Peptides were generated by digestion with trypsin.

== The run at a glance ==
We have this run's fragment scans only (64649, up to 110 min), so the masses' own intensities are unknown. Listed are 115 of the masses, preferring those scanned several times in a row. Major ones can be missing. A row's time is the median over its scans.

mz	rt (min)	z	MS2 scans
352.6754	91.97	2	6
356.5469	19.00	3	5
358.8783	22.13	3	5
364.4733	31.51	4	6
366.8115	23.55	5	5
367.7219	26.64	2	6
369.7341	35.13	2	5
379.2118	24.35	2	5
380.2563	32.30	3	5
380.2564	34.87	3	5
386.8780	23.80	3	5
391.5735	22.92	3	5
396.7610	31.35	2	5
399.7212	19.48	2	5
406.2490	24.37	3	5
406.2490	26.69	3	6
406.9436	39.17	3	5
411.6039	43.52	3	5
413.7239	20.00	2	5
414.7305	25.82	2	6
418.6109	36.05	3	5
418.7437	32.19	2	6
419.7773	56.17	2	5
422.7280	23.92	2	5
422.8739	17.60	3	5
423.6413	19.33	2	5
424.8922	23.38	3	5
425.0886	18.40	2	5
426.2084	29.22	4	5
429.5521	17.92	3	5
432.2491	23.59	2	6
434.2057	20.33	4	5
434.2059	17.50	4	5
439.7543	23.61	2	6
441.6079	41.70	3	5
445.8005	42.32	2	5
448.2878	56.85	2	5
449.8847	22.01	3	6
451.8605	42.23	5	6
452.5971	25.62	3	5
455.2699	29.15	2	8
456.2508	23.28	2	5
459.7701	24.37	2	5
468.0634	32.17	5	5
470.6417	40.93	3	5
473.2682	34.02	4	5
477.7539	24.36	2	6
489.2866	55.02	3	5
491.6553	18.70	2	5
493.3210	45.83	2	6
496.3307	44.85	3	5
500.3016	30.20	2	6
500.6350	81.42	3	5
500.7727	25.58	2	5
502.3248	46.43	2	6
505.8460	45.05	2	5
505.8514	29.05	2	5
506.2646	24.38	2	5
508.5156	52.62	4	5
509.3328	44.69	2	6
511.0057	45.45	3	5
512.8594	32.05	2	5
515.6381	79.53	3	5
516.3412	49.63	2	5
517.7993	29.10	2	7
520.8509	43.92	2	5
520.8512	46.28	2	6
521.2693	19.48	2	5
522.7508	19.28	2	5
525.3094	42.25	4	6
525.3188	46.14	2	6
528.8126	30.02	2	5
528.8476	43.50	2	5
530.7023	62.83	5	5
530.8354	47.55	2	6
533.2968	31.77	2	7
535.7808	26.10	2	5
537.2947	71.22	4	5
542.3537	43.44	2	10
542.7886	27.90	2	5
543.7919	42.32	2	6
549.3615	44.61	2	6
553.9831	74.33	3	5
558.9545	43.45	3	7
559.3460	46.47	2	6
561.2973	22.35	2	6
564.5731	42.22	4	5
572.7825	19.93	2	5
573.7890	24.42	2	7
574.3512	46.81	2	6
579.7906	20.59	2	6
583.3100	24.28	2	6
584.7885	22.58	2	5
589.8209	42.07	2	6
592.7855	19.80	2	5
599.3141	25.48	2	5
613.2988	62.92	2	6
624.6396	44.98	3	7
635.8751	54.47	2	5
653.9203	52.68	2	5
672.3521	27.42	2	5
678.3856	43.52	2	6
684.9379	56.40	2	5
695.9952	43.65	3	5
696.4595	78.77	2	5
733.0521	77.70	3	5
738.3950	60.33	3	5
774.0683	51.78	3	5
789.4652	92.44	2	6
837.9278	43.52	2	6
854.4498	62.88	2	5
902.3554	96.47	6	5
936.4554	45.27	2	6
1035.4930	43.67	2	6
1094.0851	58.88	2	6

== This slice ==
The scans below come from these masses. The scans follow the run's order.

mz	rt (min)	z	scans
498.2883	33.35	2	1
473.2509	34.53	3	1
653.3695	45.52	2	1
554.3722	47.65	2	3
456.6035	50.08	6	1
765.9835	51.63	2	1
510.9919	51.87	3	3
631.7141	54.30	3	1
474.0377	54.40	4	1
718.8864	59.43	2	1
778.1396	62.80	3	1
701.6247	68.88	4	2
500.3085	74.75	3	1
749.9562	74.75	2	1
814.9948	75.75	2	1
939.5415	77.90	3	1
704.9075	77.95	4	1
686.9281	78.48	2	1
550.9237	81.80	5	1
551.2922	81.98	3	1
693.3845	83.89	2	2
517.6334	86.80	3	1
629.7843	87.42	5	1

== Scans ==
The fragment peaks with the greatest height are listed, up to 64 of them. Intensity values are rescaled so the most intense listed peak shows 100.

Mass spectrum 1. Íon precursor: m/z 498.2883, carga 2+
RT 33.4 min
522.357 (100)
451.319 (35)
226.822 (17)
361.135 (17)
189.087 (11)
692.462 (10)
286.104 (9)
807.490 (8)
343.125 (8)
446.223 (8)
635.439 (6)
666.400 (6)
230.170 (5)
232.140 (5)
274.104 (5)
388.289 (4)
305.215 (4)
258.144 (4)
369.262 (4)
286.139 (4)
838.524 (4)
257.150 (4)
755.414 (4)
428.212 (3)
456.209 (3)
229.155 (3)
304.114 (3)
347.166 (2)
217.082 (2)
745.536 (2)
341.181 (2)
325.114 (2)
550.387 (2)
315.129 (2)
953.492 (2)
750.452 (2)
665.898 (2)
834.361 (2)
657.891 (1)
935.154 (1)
Peaks accounted for: 451.32 -> y1, 522.36 -> y2, 635.44 -> y3, 692.46 -> y4, 807.49 -> y5, 189.09 -> b2, 304.11 -> b3, 361.14 -> b4, 286.10 -> b3-18, 343.13 -> b4-18, 456.21 -> b5-18, 217.08 -> int TD, 274.10 -> int TDG, 286.14 -> int DGI, 305.22 -> whole tag
Proposed peptide: STDGIAK(+304.21), confident

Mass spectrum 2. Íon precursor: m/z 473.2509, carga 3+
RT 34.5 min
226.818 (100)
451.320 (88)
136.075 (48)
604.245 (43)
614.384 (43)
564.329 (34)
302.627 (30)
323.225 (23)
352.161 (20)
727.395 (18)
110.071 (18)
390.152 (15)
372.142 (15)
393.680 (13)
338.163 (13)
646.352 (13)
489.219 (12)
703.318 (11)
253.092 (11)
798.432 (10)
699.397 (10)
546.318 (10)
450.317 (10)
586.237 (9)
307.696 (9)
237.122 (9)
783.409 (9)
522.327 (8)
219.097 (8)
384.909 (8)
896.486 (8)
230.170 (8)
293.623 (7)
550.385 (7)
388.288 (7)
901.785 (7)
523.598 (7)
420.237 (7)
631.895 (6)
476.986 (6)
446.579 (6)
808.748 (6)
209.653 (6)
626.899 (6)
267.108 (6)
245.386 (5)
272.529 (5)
Peaks accounted for: 451.32 -> y1, 614.38 -> y2, 307.70 -> y2^2+, 253.09 -> b2, 390.15 -> b3, 489.22 -> b4, 604.25 -> b5, 302.63 -> b5^2+, 703.32 -> b6, 352.16 -> b6^2+, 372.14 -> b3-18, 586.24 -> b5-18, 293.62 -> b5-18^2+, 393.68 -> b7-18^2+, 110.07 -> immonium H, 136.08 -> immonium Y
Proposed peptide: DHHVDVTYK(+304.21), confident

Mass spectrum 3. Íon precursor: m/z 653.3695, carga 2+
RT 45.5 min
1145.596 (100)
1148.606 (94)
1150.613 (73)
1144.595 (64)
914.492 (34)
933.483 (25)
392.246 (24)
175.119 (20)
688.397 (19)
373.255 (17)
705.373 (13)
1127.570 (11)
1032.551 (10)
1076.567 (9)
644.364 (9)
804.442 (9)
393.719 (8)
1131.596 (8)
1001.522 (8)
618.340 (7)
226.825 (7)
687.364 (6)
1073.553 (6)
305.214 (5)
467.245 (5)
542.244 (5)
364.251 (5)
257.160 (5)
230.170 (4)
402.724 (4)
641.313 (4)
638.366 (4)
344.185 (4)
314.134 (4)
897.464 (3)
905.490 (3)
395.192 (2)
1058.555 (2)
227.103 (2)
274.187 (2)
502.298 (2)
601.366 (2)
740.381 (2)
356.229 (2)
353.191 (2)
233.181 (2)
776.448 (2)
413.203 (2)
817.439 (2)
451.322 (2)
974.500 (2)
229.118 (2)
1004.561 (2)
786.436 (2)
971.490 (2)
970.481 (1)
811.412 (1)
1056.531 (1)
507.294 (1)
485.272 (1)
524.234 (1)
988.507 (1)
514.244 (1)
Peaks accounted for: 175.12 -> y1, 274.19 -> y2, 373.26 -> y3, 502.30 -> y4, 601.37 -> y5, 688.40 -> y6, 817.44 -> y7, 914.49 -> y8, 392.25 -> b1, 618.34 -> b3, 705.37 -> b4, 804.44 -> b5, 933.48 -> b6, 1032.55 -> b7, 257.16 -> y2-17, 356.23 -> y3-17, 485.27 -> y4-17, 897.46 -> y8-17, 687.36 -> b4-18, 786.44 -> b5-18, 364.25 -> a1, 776.45 -> a5, 905.49 -> a6, 1004.56 -> a7, 644.36 -> prec-18^2+, 314.13 -> int PES, 413.20 -> int PESV, 542.24 -> int PESVE, 641.31 -> int PESVEV, 305.21 -> whole tag
Proposed peptide: (+304.21)-SPESVEVVR, confident

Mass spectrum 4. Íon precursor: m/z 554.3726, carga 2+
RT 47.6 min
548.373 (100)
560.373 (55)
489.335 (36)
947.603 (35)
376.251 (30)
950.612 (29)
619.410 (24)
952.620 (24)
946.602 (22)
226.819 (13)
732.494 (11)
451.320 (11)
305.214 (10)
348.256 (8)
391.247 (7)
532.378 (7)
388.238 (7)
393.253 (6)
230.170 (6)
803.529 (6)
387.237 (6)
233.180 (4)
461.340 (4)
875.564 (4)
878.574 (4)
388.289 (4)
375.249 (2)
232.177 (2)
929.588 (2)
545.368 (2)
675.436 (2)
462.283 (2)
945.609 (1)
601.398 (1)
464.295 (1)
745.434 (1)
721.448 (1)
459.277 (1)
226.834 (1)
Peaks accounted for: no assignments
Proposed peptide: not identified

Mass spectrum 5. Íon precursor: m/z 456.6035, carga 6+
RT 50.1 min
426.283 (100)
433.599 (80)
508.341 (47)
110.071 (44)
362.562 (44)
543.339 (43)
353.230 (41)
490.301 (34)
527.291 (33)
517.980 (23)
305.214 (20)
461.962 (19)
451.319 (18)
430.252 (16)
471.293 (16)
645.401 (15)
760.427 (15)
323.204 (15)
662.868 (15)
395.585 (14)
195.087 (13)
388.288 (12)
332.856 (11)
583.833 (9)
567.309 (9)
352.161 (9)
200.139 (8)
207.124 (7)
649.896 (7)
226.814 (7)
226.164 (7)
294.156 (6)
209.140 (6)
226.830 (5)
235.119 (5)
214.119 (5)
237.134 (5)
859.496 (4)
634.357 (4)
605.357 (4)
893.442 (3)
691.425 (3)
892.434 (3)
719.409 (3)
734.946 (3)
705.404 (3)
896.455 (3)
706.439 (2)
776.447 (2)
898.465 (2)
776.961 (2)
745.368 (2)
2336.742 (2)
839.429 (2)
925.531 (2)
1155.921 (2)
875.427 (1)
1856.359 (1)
Peaks accounted for: no assignments
Proposed peptide: no peptide assigned

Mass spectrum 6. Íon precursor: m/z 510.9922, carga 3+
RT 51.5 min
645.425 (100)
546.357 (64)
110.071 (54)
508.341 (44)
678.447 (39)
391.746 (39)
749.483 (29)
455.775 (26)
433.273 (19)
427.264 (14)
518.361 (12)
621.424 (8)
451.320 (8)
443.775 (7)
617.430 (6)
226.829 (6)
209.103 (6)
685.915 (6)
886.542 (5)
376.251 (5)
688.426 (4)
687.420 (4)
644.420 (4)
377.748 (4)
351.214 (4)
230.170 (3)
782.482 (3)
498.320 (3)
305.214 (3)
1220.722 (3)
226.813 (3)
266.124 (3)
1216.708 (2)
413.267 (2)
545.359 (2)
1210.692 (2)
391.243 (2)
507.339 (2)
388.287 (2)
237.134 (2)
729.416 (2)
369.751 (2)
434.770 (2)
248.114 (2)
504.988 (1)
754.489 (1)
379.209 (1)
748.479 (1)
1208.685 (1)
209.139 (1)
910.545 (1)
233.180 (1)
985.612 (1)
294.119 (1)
Peaks accounted for: 451.32 -> y1, 508.34 -> y2, 621.42 -> y3, 678.45 -> y4, 749.48 -> y5, 886.54 -> y6, 443.78 -> y6^2+, 985.61 -> y7, 376.25 -> b1, 433.27 -> b2, 546.36 -> b3, 645.43 -> b4, 782.48 -> b5, 391.75 -> b5^2+, 427.26 -> b6^2+, 910.55 -> b7, 455.78 -> b7^2+, 518.36 -> a3, 617.43 -> a4, 754.49 -> a5, 504.99 -> prec-18^3+, 209.10 -> int HA, 209.14 -> int VH-28, 237.13 -> int VH, 266.12 -> int HAG, 379.21 -> int HAGI, 110.07 -> immonium H, 305.21 -> whole tag
Proposed peptide: (+304.21)-AGIVHAGIGK(+304.21), confident

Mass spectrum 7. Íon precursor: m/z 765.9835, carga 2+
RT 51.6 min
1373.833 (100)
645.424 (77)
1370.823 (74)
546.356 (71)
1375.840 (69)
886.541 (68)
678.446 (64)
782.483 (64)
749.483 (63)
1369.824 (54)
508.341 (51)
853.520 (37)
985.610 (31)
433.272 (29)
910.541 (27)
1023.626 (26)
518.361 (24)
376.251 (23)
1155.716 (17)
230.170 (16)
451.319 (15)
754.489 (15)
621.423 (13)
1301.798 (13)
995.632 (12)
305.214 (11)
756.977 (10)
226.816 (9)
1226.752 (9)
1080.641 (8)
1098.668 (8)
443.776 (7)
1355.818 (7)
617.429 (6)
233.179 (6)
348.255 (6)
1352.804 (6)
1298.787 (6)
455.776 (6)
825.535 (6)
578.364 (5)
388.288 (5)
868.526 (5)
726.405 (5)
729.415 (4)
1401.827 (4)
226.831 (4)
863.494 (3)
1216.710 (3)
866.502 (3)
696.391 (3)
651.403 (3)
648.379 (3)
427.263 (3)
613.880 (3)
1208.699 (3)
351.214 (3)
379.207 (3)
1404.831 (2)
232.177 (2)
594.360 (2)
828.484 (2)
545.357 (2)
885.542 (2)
The same neutral mass as scan 6, in a different charge state and at about the same time. Recurring here: that scan's y1, y2, y3, y4, y5, y6, y6^2+ and y7.
Peaks accounted for: 451.32 -> y1, 508.34 -> y2, 621.42 -> y3, 678.45 -> y4, 749.48 -> y5, 886.54 -> y6, 443.78 -> y6^2+, 985.61 -> y7, 1155.72 -> y9, 578.36 -> y9^2+, 376.25 -> b1, 433.27 -> b2, 546.36 -> b3, 645.42 -> b4, 782.48 -> b5, 853.52 -> b6, 427.26 -> b6^2+, 910.54 -> b7, 455.78 -> b7^2+, 1023.63 -> b8, 1080.64 -> b9, 348.26 -> a1, 518.36 -> a3, 617.43 -> a4, 754.49 -> a5, 995.63 -> a8, 756.98 -> prec-18^2+, 379.21 -> int HAGI, 305.21 -> whole tag
Proposed peptide: (+304.21)-AGIVHAGIGK(+304.21), confident

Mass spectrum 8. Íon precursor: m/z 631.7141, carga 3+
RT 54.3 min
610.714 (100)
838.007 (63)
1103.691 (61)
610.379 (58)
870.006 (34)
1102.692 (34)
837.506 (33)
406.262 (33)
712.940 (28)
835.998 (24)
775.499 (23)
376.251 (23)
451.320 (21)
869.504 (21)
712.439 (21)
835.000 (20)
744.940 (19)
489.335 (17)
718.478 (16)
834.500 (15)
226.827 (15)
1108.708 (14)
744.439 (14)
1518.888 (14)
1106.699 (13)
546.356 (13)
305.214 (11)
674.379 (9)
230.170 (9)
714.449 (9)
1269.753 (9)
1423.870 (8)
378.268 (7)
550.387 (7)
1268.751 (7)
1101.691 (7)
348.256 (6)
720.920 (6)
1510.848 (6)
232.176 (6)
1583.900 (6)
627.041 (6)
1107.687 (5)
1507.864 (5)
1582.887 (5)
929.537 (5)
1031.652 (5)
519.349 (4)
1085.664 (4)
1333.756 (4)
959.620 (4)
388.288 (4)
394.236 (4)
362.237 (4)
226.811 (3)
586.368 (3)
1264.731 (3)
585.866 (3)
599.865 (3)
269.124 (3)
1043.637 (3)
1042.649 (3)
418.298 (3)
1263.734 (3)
Peaks accounted for: 451.32 -> y1, 610.38 -> y8^2+, 744.44 -> y11^2+, 406.26 -> b1, 674.38 -> b4, 929.54 -> b7, 599.87 -> b9^2+, 1423.87 -> y11-64, 712.44 -> y11-64^2+, 378.27 -> a1, 305.21 -> whole tag, 712.94 -> y11-64^2+ isotope, 744.94 -> y11^2+ isotope
Proposed peptide: (+304.21)-TPGNIAAIRPM(+15.99)K(+304.21), probable

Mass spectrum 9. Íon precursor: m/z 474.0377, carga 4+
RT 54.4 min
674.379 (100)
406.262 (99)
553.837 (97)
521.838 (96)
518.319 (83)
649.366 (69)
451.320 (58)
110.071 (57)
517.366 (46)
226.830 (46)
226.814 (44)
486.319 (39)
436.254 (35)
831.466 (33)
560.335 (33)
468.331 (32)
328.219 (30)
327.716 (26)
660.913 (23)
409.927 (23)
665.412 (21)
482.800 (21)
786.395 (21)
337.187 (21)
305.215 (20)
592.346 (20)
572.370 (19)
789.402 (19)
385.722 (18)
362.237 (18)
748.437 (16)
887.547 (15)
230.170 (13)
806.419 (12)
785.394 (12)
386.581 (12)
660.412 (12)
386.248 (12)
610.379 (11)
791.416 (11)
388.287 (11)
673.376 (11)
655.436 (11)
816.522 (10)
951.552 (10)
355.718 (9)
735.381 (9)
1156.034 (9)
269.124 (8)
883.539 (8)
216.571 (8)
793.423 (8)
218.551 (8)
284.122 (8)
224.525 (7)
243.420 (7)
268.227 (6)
Same neutral mass as scan 8, at another charge and at about the same time. Shared peaks include scan 8's b1, b4, y1 and y8^2+.
Peaks accounted for: 451.32 -> y1, 482.80 -> y5^2+, 518.32 -> y6^2+, 553.84 -> y7^2+, 610.38 -> y8^2+, 406.26 -> b1, 560.34 -> b3, 674.38 -> b4, 486.32 -> y6-64^2+, 521.84 -> y7-64^2+, 269.12 -> int PGN, 305.22 -> whole tag
Proposed peptide: (+304.21)-TPGNIAAIRPM(+15.99)K(+304.21), confident

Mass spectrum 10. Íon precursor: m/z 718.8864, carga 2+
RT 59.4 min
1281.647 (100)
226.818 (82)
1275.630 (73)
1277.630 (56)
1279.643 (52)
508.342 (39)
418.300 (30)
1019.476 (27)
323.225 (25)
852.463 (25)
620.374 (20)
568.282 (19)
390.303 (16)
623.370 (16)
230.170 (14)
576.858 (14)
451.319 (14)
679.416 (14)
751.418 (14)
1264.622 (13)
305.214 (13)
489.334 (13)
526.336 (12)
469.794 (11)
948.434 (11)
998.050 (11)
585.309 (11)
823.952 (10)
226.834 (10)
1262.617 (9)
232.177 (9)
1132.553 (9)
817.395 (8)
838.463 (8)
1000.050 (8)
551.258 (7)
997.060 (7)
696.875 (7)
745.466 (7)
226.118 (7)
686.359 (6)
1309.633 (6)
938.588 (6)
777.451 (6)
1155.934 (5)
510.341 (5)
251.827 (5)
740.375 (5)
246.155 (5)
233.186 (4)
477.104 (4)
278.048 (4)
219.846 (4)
Peaks accounted for: 246.16 -> y2, 585.31 -> y5, 686.36 -> y6, 817.40 -> y7, 948.43 -> y8, 1019.48 -> y9, 418.30 -> b1, 489.33 -> b2, 620.37 -> b3, 751.42 -> b4, 852.46 -> b5, 568.28 -> y5-17, 390.30 -> a1, 305.21 -> whole tag
Proposed peptide: (+304.21)-LAMMTPQNAR, confident

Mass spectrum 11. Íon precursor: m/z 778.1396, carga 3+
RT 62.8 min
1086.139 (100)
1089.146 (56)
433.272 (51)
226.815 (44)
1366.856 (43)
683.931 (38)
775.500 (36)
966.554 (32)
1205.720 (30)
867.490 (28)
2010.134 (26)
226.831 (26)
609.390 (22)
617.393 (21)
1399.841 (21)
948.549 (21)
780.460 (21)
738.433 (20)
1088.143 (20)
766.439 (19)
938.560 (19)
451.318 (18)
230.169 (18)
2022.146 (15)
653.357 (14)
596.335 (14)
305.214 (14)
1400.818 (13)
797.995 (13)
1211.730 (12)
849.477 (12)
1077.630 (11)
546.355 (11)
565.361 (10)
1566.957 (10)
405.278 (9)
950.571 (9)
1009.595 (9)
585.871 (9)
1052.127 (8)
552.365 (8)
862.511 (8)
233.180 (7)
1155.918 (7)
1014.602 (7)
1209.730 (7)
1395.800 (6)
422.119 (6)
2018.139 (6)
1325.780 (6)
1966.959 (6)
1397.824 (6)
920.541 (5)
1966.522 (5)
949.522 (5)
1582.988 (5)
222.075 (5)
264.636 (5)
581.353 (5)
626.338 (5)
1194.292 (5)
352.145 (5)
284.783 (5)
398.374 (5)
Peaks accounted for: 451.32 -> y1, 552.37 -> y2, 609.39 -> y3, 738.43 -> y4, 585.87 -> y5^2+, 1366.86 -> y7, 683.93 -> y7^2+, 1566.96 -> y9, 950.57 -> y12^2+, 433.27 -> b1, 596.34 -> b2, 653.36 -> b3, 766.44 -> b4, 867.49 -> b5, 966.55 -> b6, 798.00 -> b9^2+, 862.51 -> b10^2+, 849.48 -> b5-18, 948.55 -> b6-18, 949.52 -> b6-17, 405.28 -> a1, 305.21 -> whole tag
Proposed peptide: (+304.21)-QYGITVPVK(+304.21)EGTK(+304.21), confident
Likely co-fragmented peptide: (+304.21)-QLAYPINK(+304.21) (2+, m/z 777.98): 546.36 -> b2, 565.36 -> y2, 617.39 -> b3, 775.50 -> y4, 780.46 -> b4, 938.56 -> y5, 1009.60 -> y6

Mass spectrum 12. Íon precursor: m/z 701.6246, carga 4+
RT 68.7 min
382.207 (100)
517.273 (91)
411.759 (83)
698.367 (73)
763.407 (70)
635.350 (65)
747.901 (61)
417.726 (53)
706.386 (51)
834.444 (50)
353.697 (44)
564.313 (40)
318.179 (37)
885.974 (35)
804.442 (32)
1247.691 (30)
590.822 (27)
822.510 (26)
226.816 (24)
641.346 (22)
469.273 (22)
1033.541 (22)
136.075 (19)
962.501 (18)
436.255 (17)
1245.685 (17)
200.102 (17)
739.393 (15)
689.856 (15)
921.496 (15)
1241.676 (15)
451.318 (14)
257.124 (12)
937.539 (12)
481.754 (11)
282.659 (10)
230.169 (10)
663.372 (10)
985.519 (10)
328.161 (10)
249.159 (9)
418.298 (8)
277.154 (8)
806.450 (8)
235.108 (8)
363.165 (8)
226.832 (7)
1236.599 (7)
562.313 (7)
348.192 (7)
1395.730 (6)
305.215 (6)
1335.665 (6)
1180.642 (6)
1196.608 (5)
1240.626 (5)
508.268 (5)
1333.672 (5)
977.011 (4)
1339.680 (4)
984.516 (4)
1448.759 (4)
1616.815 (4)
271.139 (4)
Peaks accounted for: 822.51 -> y5, 411.76 -> y5^2+, 937.54 -> y6, 469.27 -> y6^2+, 562.31 -> y7^2+, 1180.64 -> y8, 590.82 -> y8^2+, 641.35 -> y9^2+, 1395.73 -> y10, 698.37 -> y10^2+, 747.90 -> y11^2+, 804.44 -> y12^2+, 885.97 -> y13^2+, 921.50 -> y14^2+, 985.52 -> y15^2+, 436.26 -> b1, 564.31 -> b2, 635.35 -> b3, 706.39 -> b4, 763.41 -> b5, 834.44 -> b6, 962.50 -> b7, 1033.54 -> b8, 1196.61 -> b9, 689.86 -> y10-17^2+, 739.39 -> y11-17^2+, 977.01 -> y15-17^2+, 806.45 -> a6, 200.10 -> int QA, 235.11 -> int AY, 249.16 -> int YL-28, 257.12 -> int GAQ, 271.14 -> int QAA, 277.15 -> int YL, 328.16 -> int QAAG, 348.19 -> int AYL, 363.17 -> int QAY, 136.08 -> immonium Y, 305.22 -> whole tag
Proposed peptide: (+304.21)-MQAAGAQAYLVNTGWN(+0.98)GTGK(+304.21)R, confident

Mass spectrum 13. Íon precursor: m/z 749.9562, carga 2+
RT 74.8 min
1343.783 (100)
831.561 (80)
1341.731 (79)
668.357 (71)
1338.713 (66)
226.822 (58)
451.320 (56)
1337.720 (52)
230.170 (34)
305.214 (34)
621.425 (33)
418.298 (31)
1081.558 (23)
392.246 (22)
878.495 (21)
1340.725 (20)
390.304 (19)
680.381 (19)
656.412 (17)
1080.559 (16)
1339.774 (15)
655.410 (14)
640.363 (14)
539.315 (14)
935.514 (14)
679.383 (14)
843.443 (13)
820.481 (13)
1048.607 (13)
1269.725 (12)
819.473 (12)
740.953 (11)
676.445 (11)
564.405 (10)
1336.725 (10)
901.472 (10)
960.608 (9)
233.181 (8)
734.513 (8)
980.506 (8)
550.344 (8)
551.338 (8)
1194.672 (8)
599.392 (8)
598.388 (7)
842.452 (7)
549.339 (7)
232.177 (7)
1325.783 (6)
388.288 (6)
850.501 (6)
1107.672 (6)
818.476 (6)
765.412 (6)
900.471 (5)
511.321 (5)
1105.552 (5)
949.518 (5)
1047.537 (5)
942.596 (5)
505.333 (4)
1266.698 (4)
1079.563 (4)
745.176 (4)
Peaks accounted for: 451.32 -> y1, 564.41 -> y2, 621.43 -> y3, 734.51 -> y4, 831.56 -> y5, 960.61 -> y6, 1107.67 -> y7, 392.25 -> b1, 539.32 -> b2, 668.36 -> b3, 765.41 -> b4, 878.50 -> b5, 935.51 -> b6, 1048.61 -> b7, 942.60 -> y6-18, 511.32 -> a2, 640.36 -> a3, 850.50 -> a5, 740.95 -> prec-18^2+, 305.21 -> whole tag
Proposed peptide: (+304.21)-SFEPLGLK(+304.21), confident

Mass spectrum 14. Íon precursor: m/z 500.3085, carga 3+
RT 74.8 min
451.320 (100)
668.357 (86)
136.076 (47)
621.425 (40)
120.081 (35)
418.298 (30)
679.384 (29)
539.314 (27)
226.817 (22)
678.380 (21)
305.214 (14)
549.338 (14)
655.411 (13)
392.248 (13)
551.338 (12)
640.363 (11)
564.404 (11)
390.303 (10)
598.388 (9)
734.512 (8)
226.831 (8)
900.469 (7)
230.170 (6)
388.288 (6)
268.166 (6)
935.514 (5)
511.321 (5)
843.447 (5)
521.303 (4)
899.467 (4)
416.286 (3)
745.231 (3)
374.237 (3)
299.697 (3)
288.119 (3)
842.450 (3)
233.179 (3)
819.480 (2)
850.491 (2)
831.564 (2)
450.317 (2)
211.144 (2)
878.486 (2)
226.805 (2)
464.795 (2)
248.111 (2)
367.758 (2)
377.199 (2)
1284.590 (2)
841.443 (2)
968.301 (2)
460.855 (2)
The same neutral mass as scan 13, in a different charge state and at about the same time. Recurring here: that scan's b3, b5, b6, y1, y2, y3, y4 and y5.
Peaks accounted for: 451.32 -> y1, 564.40 -> y2, 621.43 -> y3, 734.51 -> y4, 367.76 -> y4^2+, 831.56 -> y5, 416.29 -> y5^2+, 392.25 -> b1, 539.31 -> b2, 668.36 -> b3, 878.49 -> b5, 935.51 -> b6, 521.30 -> b2-18, 511.32 -> a2, 640.36 -> a3, 211.14 -> int PL, 268.17 -> int PLG, 120.08 -> immonium F, 305.21 -> whole tag
Proposed peptide: (+304.21)-SFEPLGLK(+304.21), confident

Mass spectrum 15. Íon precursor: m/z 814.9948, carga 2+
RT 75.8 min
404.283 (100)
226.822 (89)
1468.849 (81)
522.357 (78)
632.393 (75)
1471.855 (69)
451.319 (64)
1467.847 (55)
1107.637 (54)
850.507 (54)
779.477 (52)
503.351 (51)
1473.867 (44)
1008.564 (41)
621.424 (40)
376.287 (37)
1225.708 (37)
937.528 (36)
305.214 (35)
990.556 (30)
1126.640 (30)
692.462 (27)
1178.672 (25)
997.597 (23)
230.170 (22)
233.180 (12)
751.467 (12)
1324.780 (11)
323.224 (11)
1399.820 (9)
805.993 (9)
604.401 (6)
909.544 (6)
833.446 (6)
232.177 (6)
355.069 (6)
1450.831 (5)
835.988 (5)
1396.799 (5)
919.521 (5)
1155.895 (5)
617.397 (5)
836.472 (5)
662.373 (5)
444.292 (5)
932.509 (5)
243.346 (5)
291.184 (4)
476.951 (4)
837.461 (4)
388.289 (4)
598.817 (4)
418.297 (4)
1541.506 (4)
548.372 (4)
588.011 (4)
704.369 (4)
Peaks accounted for: 451.32 -> y1, 522.36 -> y2, 621.42 -> y3, 692.46 -> y4, 997.60 -> y7, 1126.64 -> y8, 1225.71 -> y9, 404.28 -> b1, 503.35 -> b2, 632.39 -> b3, 937.53 -> b6, 1008.56 -> b7, 1107.64 -> b8, 1178.67 -> b9, 919.52 -> b6-18, 990.56 -> b7-18, 376.29 -> a1, 604.40 -> a3, 805.99 -> prec-18^2+, 305.21 -> whole tag
Proposed peptide: (+304.21)-VVEFASAVAK(+304.21), confident

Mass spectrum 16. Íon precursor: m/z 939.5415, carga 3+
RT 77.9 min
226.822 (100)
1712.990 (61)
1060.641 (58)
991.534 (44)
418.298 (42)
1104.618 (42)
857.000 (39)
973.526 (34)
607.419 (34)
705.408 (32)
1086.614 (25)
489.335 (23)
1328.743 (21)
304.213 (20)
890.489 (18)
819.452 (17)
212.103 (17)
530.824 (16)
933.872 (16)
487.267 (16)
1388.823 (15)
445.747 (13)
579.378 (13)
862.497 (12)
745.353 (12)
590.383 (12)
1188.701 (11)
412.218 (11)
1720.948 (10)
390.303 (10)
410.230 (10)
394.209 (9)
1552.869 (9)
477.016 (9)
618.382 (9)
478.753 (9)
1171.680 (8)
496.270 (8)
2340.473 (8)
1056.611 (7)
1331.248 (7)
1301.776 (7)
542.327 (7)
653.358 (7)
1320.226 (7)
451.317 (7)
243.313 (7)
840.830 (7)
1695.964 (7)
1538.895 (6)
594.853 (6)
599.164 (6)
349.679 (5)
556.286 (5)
Peaks accounted for: 607.42 -> y2, 304.21 -> y2^2+, 1060.64 -> y7, 530.82 -> y7^2+, 1188.70 -> y8, 594.85 -> y8^2+, 1301.78 -> y9, 1388.82 -> y10, 1712.99 -> y13, 857.00 -> y13^2+, 1056.61 -> y17^2+, 418.30 -> b1, 489.34 -> b2, 590.38 -> b3, 705.41 -> b4, 819.45 -> b5, 890.49 -> b6, 991.53 -> b7, 1104.62 -> b8, 1171.68 -> y8-17, 1695.96 -> y13-17, 973.53 -> b7-18, 1086.61 -> b8-18, 390.30 -> a1, 862.50 -> a6, 933.87 -> prec-17^3+, 212.10 -> int PN, 412.22 -> int PNLS, 653.36 -> int PNLSLQ
Proposed peptide: (+304.21)-IATDNATIPNLSLQPLGADK(+304.21)R, confident

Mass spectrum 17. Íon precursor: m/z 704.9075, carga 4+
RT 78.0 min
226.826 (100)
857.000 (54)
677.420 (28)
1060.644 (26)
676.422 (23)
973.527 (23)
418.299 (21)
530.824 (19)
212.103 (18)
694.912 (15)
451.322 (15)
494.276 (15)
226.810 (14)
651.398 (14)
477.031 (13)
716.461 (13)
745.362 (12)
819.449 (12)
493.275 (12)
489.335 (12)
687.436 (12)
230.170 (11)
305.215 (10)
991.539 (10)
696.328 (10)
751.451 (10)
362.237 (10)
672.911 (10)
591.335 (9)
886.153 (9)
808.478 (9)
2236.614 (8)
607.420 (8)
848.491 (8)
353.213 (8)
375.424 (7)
Same neutral mass as scan 16, at another charge and at about the same time. The peaks in common include scan 16's b1, b2, b5, b7, y2, y7, y7^2+ and y13^2+.
Peaks accounted for: 607.42 -> y2, 1060.64 -> y7, 530.82 -> y7^2+, 651.40 -> y9^2+, 694.91 -> y10^2+, 751.45 -> y11^2+, 808.48 -> y12^2+, 857.00 -> y13^2+, 418.30 -> b1, 489.34 -> b2, 819.45 -> b5, 991.54 -> b7, 353.21 -> y3-17^2+, 848.49 -> y13-17^2+, 973.53 -> b7-18, 212.10 -> int PN, 305.22 -> whole tag
Proposed peptide: (+304.21)-IATDNATIPNLSLQPLGADK(+304.21)R, confident

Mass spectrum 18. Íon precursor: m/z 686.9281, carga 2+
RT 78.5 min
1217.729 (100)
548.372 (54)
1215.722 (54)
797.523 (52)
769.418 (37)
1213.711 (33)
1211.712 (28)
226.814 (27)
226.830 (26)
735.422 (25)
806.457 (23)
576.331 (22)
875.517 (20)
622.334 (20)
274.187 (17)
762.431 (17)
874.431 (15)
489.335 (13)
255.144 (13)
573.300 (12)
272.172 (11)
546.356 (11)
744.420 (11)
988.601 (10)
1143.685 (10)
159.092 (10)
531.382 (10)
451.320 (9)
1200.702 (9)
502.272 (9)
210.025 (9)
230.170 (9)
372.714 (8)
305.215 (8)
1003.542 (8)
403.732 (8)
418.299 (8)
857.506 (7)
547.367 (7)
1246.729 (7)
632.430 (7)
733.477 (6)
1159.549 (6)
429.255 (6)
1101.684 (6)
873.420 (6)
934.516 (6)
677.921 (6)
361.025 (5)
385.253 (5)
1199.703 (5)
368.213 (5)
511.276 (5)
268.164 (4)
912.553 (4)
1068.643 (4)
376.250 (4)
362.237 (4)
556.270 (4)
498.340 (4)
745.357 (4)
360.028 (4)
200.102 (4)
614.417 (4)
Peaks accounted for: 272.17 -> y2, 385.25 -> y3, 498.34 -> y4, 797.52 -> y7, 912.55 -> y8, 362.24 -> b1, 576.33 -> b3, 762.43 -> b5, 875.52 -> b6, 988.60 -> b7, 1101.68 -> b8, 255.14 -> y2-17, 744.42 -> b5-18, 857.51 -> b6-18, 677.92 -> prec-18^2+, 305.22 -> whole tag
Proposed peptide: (+304.21)-GVDVSIILPR, confident

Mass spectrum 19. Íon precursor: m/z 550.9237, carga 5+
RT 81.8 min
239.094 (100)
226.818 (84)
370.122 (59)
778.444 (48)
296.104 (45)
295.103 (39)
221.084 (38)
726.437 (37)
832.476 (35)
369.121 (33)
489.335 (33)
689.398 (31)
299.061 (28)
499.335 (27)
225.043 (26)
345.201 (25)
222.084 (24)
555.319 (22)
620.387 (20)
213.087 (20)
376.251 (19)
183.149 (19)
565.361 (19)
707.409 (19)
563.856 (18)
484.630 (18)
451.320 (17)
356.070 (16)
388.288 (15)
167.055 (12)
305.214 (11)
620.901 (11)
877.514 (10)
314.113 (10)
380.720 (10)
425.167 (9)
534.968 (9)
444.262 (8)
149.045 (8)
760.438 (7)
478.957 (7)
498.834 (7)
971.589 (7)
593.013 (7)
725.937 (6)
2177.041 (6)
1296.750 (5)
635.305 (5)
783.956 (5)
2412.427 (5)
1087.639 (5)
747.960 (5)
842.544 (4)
Peaks accounted for: 451.32 -> y1, 565.36 -> y2, 499.34 -> y3^2+, 563.86 -> y4^2+, 726.44 -> y7^2+, 484.63 -> y7^3+, 783.96 -> y8^2+, 832.48 -> y9^2+, 555.32 -> y9^3+, 593.01 -> y10^3+, 376.25 -> b1, 489.34 -> b2, 707.41 -> b4, 778.44 -> b5, 877.51 -> b6, 1087.64 -> b8, 689.40 -> b4-18, 760.44 -> b5-18, 425.17 -> int PDPD, 635.31 -> int PIPDPD, 305.21 -> whole tag
Proposed peptide: (+304.21)-ALMSAVPIPDPDLEK(+304.21)NK(+304.21), confident

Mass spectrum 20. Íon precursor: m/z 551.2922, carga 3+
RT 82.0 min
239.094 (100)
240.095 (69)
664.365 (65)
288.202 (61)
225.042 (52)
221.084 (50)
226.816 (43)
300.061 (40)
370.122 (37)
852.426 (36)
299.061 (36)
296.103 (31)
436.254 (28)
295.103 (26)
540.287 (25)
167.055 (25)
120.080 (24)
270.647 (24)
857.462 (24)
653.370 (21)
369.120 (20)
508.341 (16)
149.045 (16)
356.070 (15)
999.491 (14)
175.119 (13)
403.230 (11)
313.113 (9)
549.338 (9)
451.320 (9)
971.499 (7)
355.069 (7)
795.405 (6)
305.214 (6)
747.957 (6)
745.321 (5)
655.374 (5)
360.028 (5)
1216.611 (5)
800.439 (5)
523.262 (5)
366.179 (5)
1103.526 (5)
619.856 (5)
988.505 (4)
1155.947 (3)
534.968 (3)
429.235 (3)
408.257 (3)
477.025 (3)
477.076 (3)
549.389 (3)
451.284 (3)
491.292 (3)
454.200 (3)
Peaks accounted for: 175.12 -> y1, 288.20 -> y2, 403.23 -> y3, 540.29 -> y4, 270.65 -> y4^2+, 653.37 -> y5, 800.44 -> y6, 857.46 -> y7, 429.24 -> y7^2+, 988.51 -> y8, 1103.53 -> y9, 1216.61 -> y10, 436.25 -> b1, 549.34 -> b2, 664.37 -> b3, 795.41 -> b4, 852.43 -> b5, 999.49 -> b6, 523.26 -> y4-17, 408.26 -> a1, 971.50 -> a6, 366.18 -> int IHD, 120.08 -> immonium F, 305.21 -> whole tag
Proposed peptide: (+304.21)-MLDMGFIHDIR, confident

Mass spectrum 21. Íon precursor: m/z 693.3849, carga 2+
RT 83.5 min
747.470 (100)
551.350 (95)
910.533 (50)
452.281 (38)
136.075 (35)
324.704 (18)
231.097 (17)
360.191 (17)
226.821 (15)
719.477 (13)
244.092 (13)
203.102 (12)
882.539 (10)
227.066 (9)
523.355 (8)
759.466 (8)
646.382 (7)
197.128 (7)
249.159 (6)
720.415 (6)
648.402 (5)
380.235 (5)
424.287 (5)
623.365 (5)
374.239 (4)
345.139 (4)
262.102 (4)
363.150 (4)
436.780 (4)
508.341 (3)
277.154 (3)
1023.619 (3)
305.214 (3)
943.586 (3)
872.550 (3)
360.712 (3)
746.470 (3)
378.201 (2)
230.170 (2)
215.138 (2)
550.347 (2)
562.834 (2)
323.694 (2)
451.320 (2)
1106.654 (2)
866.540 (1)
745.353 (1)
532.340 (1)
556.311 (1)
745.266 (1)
Peaks accounted for: 262.10 -> y2, 363.15 -> y3, 452.28 -> b1, 551.35 -> b2, 648.40 -> b3, 747.47 -> b4, 910.53 -> b5, 1023.62 -> b6, 244.09 -> y2-18, 345.14 -> y3-18, 1106.65 -> b7-18, 424.29 -> a1, 523.36 -> a2, 719.48 -> a4, 882.54 -> a5, 197.13 -> int VP, 203.10 -> int TE-28, 215.14 -> int IT, 231.10 -> int TE, 249.16 -> int YI-28, 277.15 -> int YI, 360.19 -> int PVY, 378.20 -> int YIT, 136.08 -> immonium Y, 305.21 -> whole tag
Proposed peptide: (+304.21)-FVPVYITEN, confident

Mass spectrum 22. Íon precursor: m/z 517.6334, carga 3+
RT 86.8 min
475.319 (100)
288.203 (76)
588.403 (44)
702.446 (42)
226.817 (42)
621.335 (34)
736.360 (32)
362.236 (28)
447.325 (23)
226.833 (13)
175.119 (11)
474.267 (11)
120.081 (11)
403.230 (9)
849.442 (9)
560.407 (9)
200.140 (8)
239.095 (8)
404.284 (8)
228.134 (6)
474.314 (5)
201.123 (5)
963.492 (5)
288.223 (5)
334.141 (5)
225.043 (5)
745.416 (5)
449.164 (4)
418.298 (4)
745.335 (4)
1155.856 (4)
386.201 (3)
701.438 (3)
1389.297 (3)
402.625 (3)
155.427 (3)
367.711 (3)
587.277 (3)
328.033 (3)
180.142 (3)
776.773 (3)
Peaks accounted for: 175.12 -> y1, 288.20 -> y2, 403.23 -> y3, 474.27 -> y4, 621.34 -> y5, 736.36 -> y6, 849.44 -> y7, 963.49 -> y8, 362.24 -> b1, 475.32 -> b2, 588.40 -> b3, 702.45 -> b4, 386.20 -> y3-17, 447.33 -> a2, 560.41 -> a3, 200.14 -> int IN-28, 228.13 -> int IN, 334.14 -> int DFA, 449.16 -> int DFAD, 120.08 -> immonium F
Proposed peptide: (+304.21)-GLINLDFADIR, confident

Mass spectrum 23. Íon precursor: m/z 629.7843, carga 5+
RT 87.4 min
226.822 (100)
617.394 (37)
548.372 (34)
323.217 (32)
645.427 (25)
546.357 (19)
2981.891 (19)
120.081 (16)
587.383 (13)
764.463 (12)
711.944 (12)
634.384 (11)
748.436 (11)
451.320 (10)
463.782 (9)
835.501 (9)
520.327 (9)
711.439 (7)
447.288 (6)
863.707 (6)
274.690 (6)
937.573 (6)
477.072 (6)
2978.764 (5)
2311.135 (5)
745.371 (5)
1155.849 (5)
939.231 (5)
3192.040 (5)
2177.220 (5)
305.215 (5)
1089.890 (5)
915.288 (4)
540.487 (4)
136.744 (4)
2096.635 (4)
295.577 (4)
Peaks accounted for: 451.32 -> y1, 548.37 -> y2, 274.69 -> y2^2+, 645.43 -> y3, 323.22 -> y3^2+, 447.29 -> b2, 546.36 -> b3, 617.39 -> b4, 764.46 -> b5, 835.50 -> b6, 711.44 -> b9^2+, 937.57 -> b13^2+, 748.44 -> y11-18^2+, 587.38 -> int PGK(+304.21), 120.08 -> immonium F, 305.22 -> whole tag
Proposed peptide: (+304.21)-AAVAFAPGK(+304.21)PLEIVEIDVAPPK(+304.21), probable

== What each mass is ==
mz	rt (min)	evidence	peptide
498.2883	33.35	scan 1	STDGIAK(+304.21)
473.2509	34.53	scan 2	DHHVDVTYK(+304.21)
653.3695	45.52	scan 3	(+304.21)-SPESVEVVR
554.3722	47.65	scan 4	unknown
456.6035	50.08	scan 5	unknown
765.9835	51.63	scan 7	(+304.21)-AGIVHAGIGK(+304.21)
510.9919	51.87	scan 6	(+304.21)-AGIVHAGIGK(+304.21)
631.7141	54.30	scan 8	(+304.21)-TPGNIAAIRPM(+15.99)K(+304.21)
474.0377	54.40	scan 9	(+304.21)-TPGNIAAIRPM(+15.99)K(+304.21)
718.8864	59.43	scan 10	(+304.21)-LAMMTPQNAR
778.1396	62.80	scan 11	(+304.21)-QYGITVPVK(+304.21)EGTK(+304.21)
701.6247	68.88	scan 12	(+304.21)-MQAAGAQAYLVNTGWN(+0.98)GTGK(+304.21)R
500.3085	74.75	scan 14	(+304.21)-SFEPLGLK(+304.21)
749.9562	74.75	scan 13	(+304.21)-SFEPLGLK(+304.21)
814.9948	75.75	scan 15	(+304.21)-VVEFASAVAK(+304.21)
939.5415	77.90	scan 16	(+304.21)-IATDNATIPNLSLQPLGADK(+304.21)R
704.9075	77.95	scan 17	(+304.21)-IATDNATIPNLSLQPLGADK(+304.21)R
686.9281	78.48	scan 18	(+304.21)-GVDVSIILPR
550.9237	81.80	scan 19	(+304.21)-ALMSAVPIPDPDLEK(+304.21)NK(+304.21)
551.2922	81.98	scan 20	(+304.21)-MLDMGFIHDIR
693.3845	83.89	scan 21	(+304.21)-FVPVYITEN
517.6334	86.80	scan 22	(+304.21)-GLINLDFADIR
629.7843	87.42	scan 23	(+304.21)-AAVAFAPGK(+304.21)PLEIVEIDVAPPK(+304.21)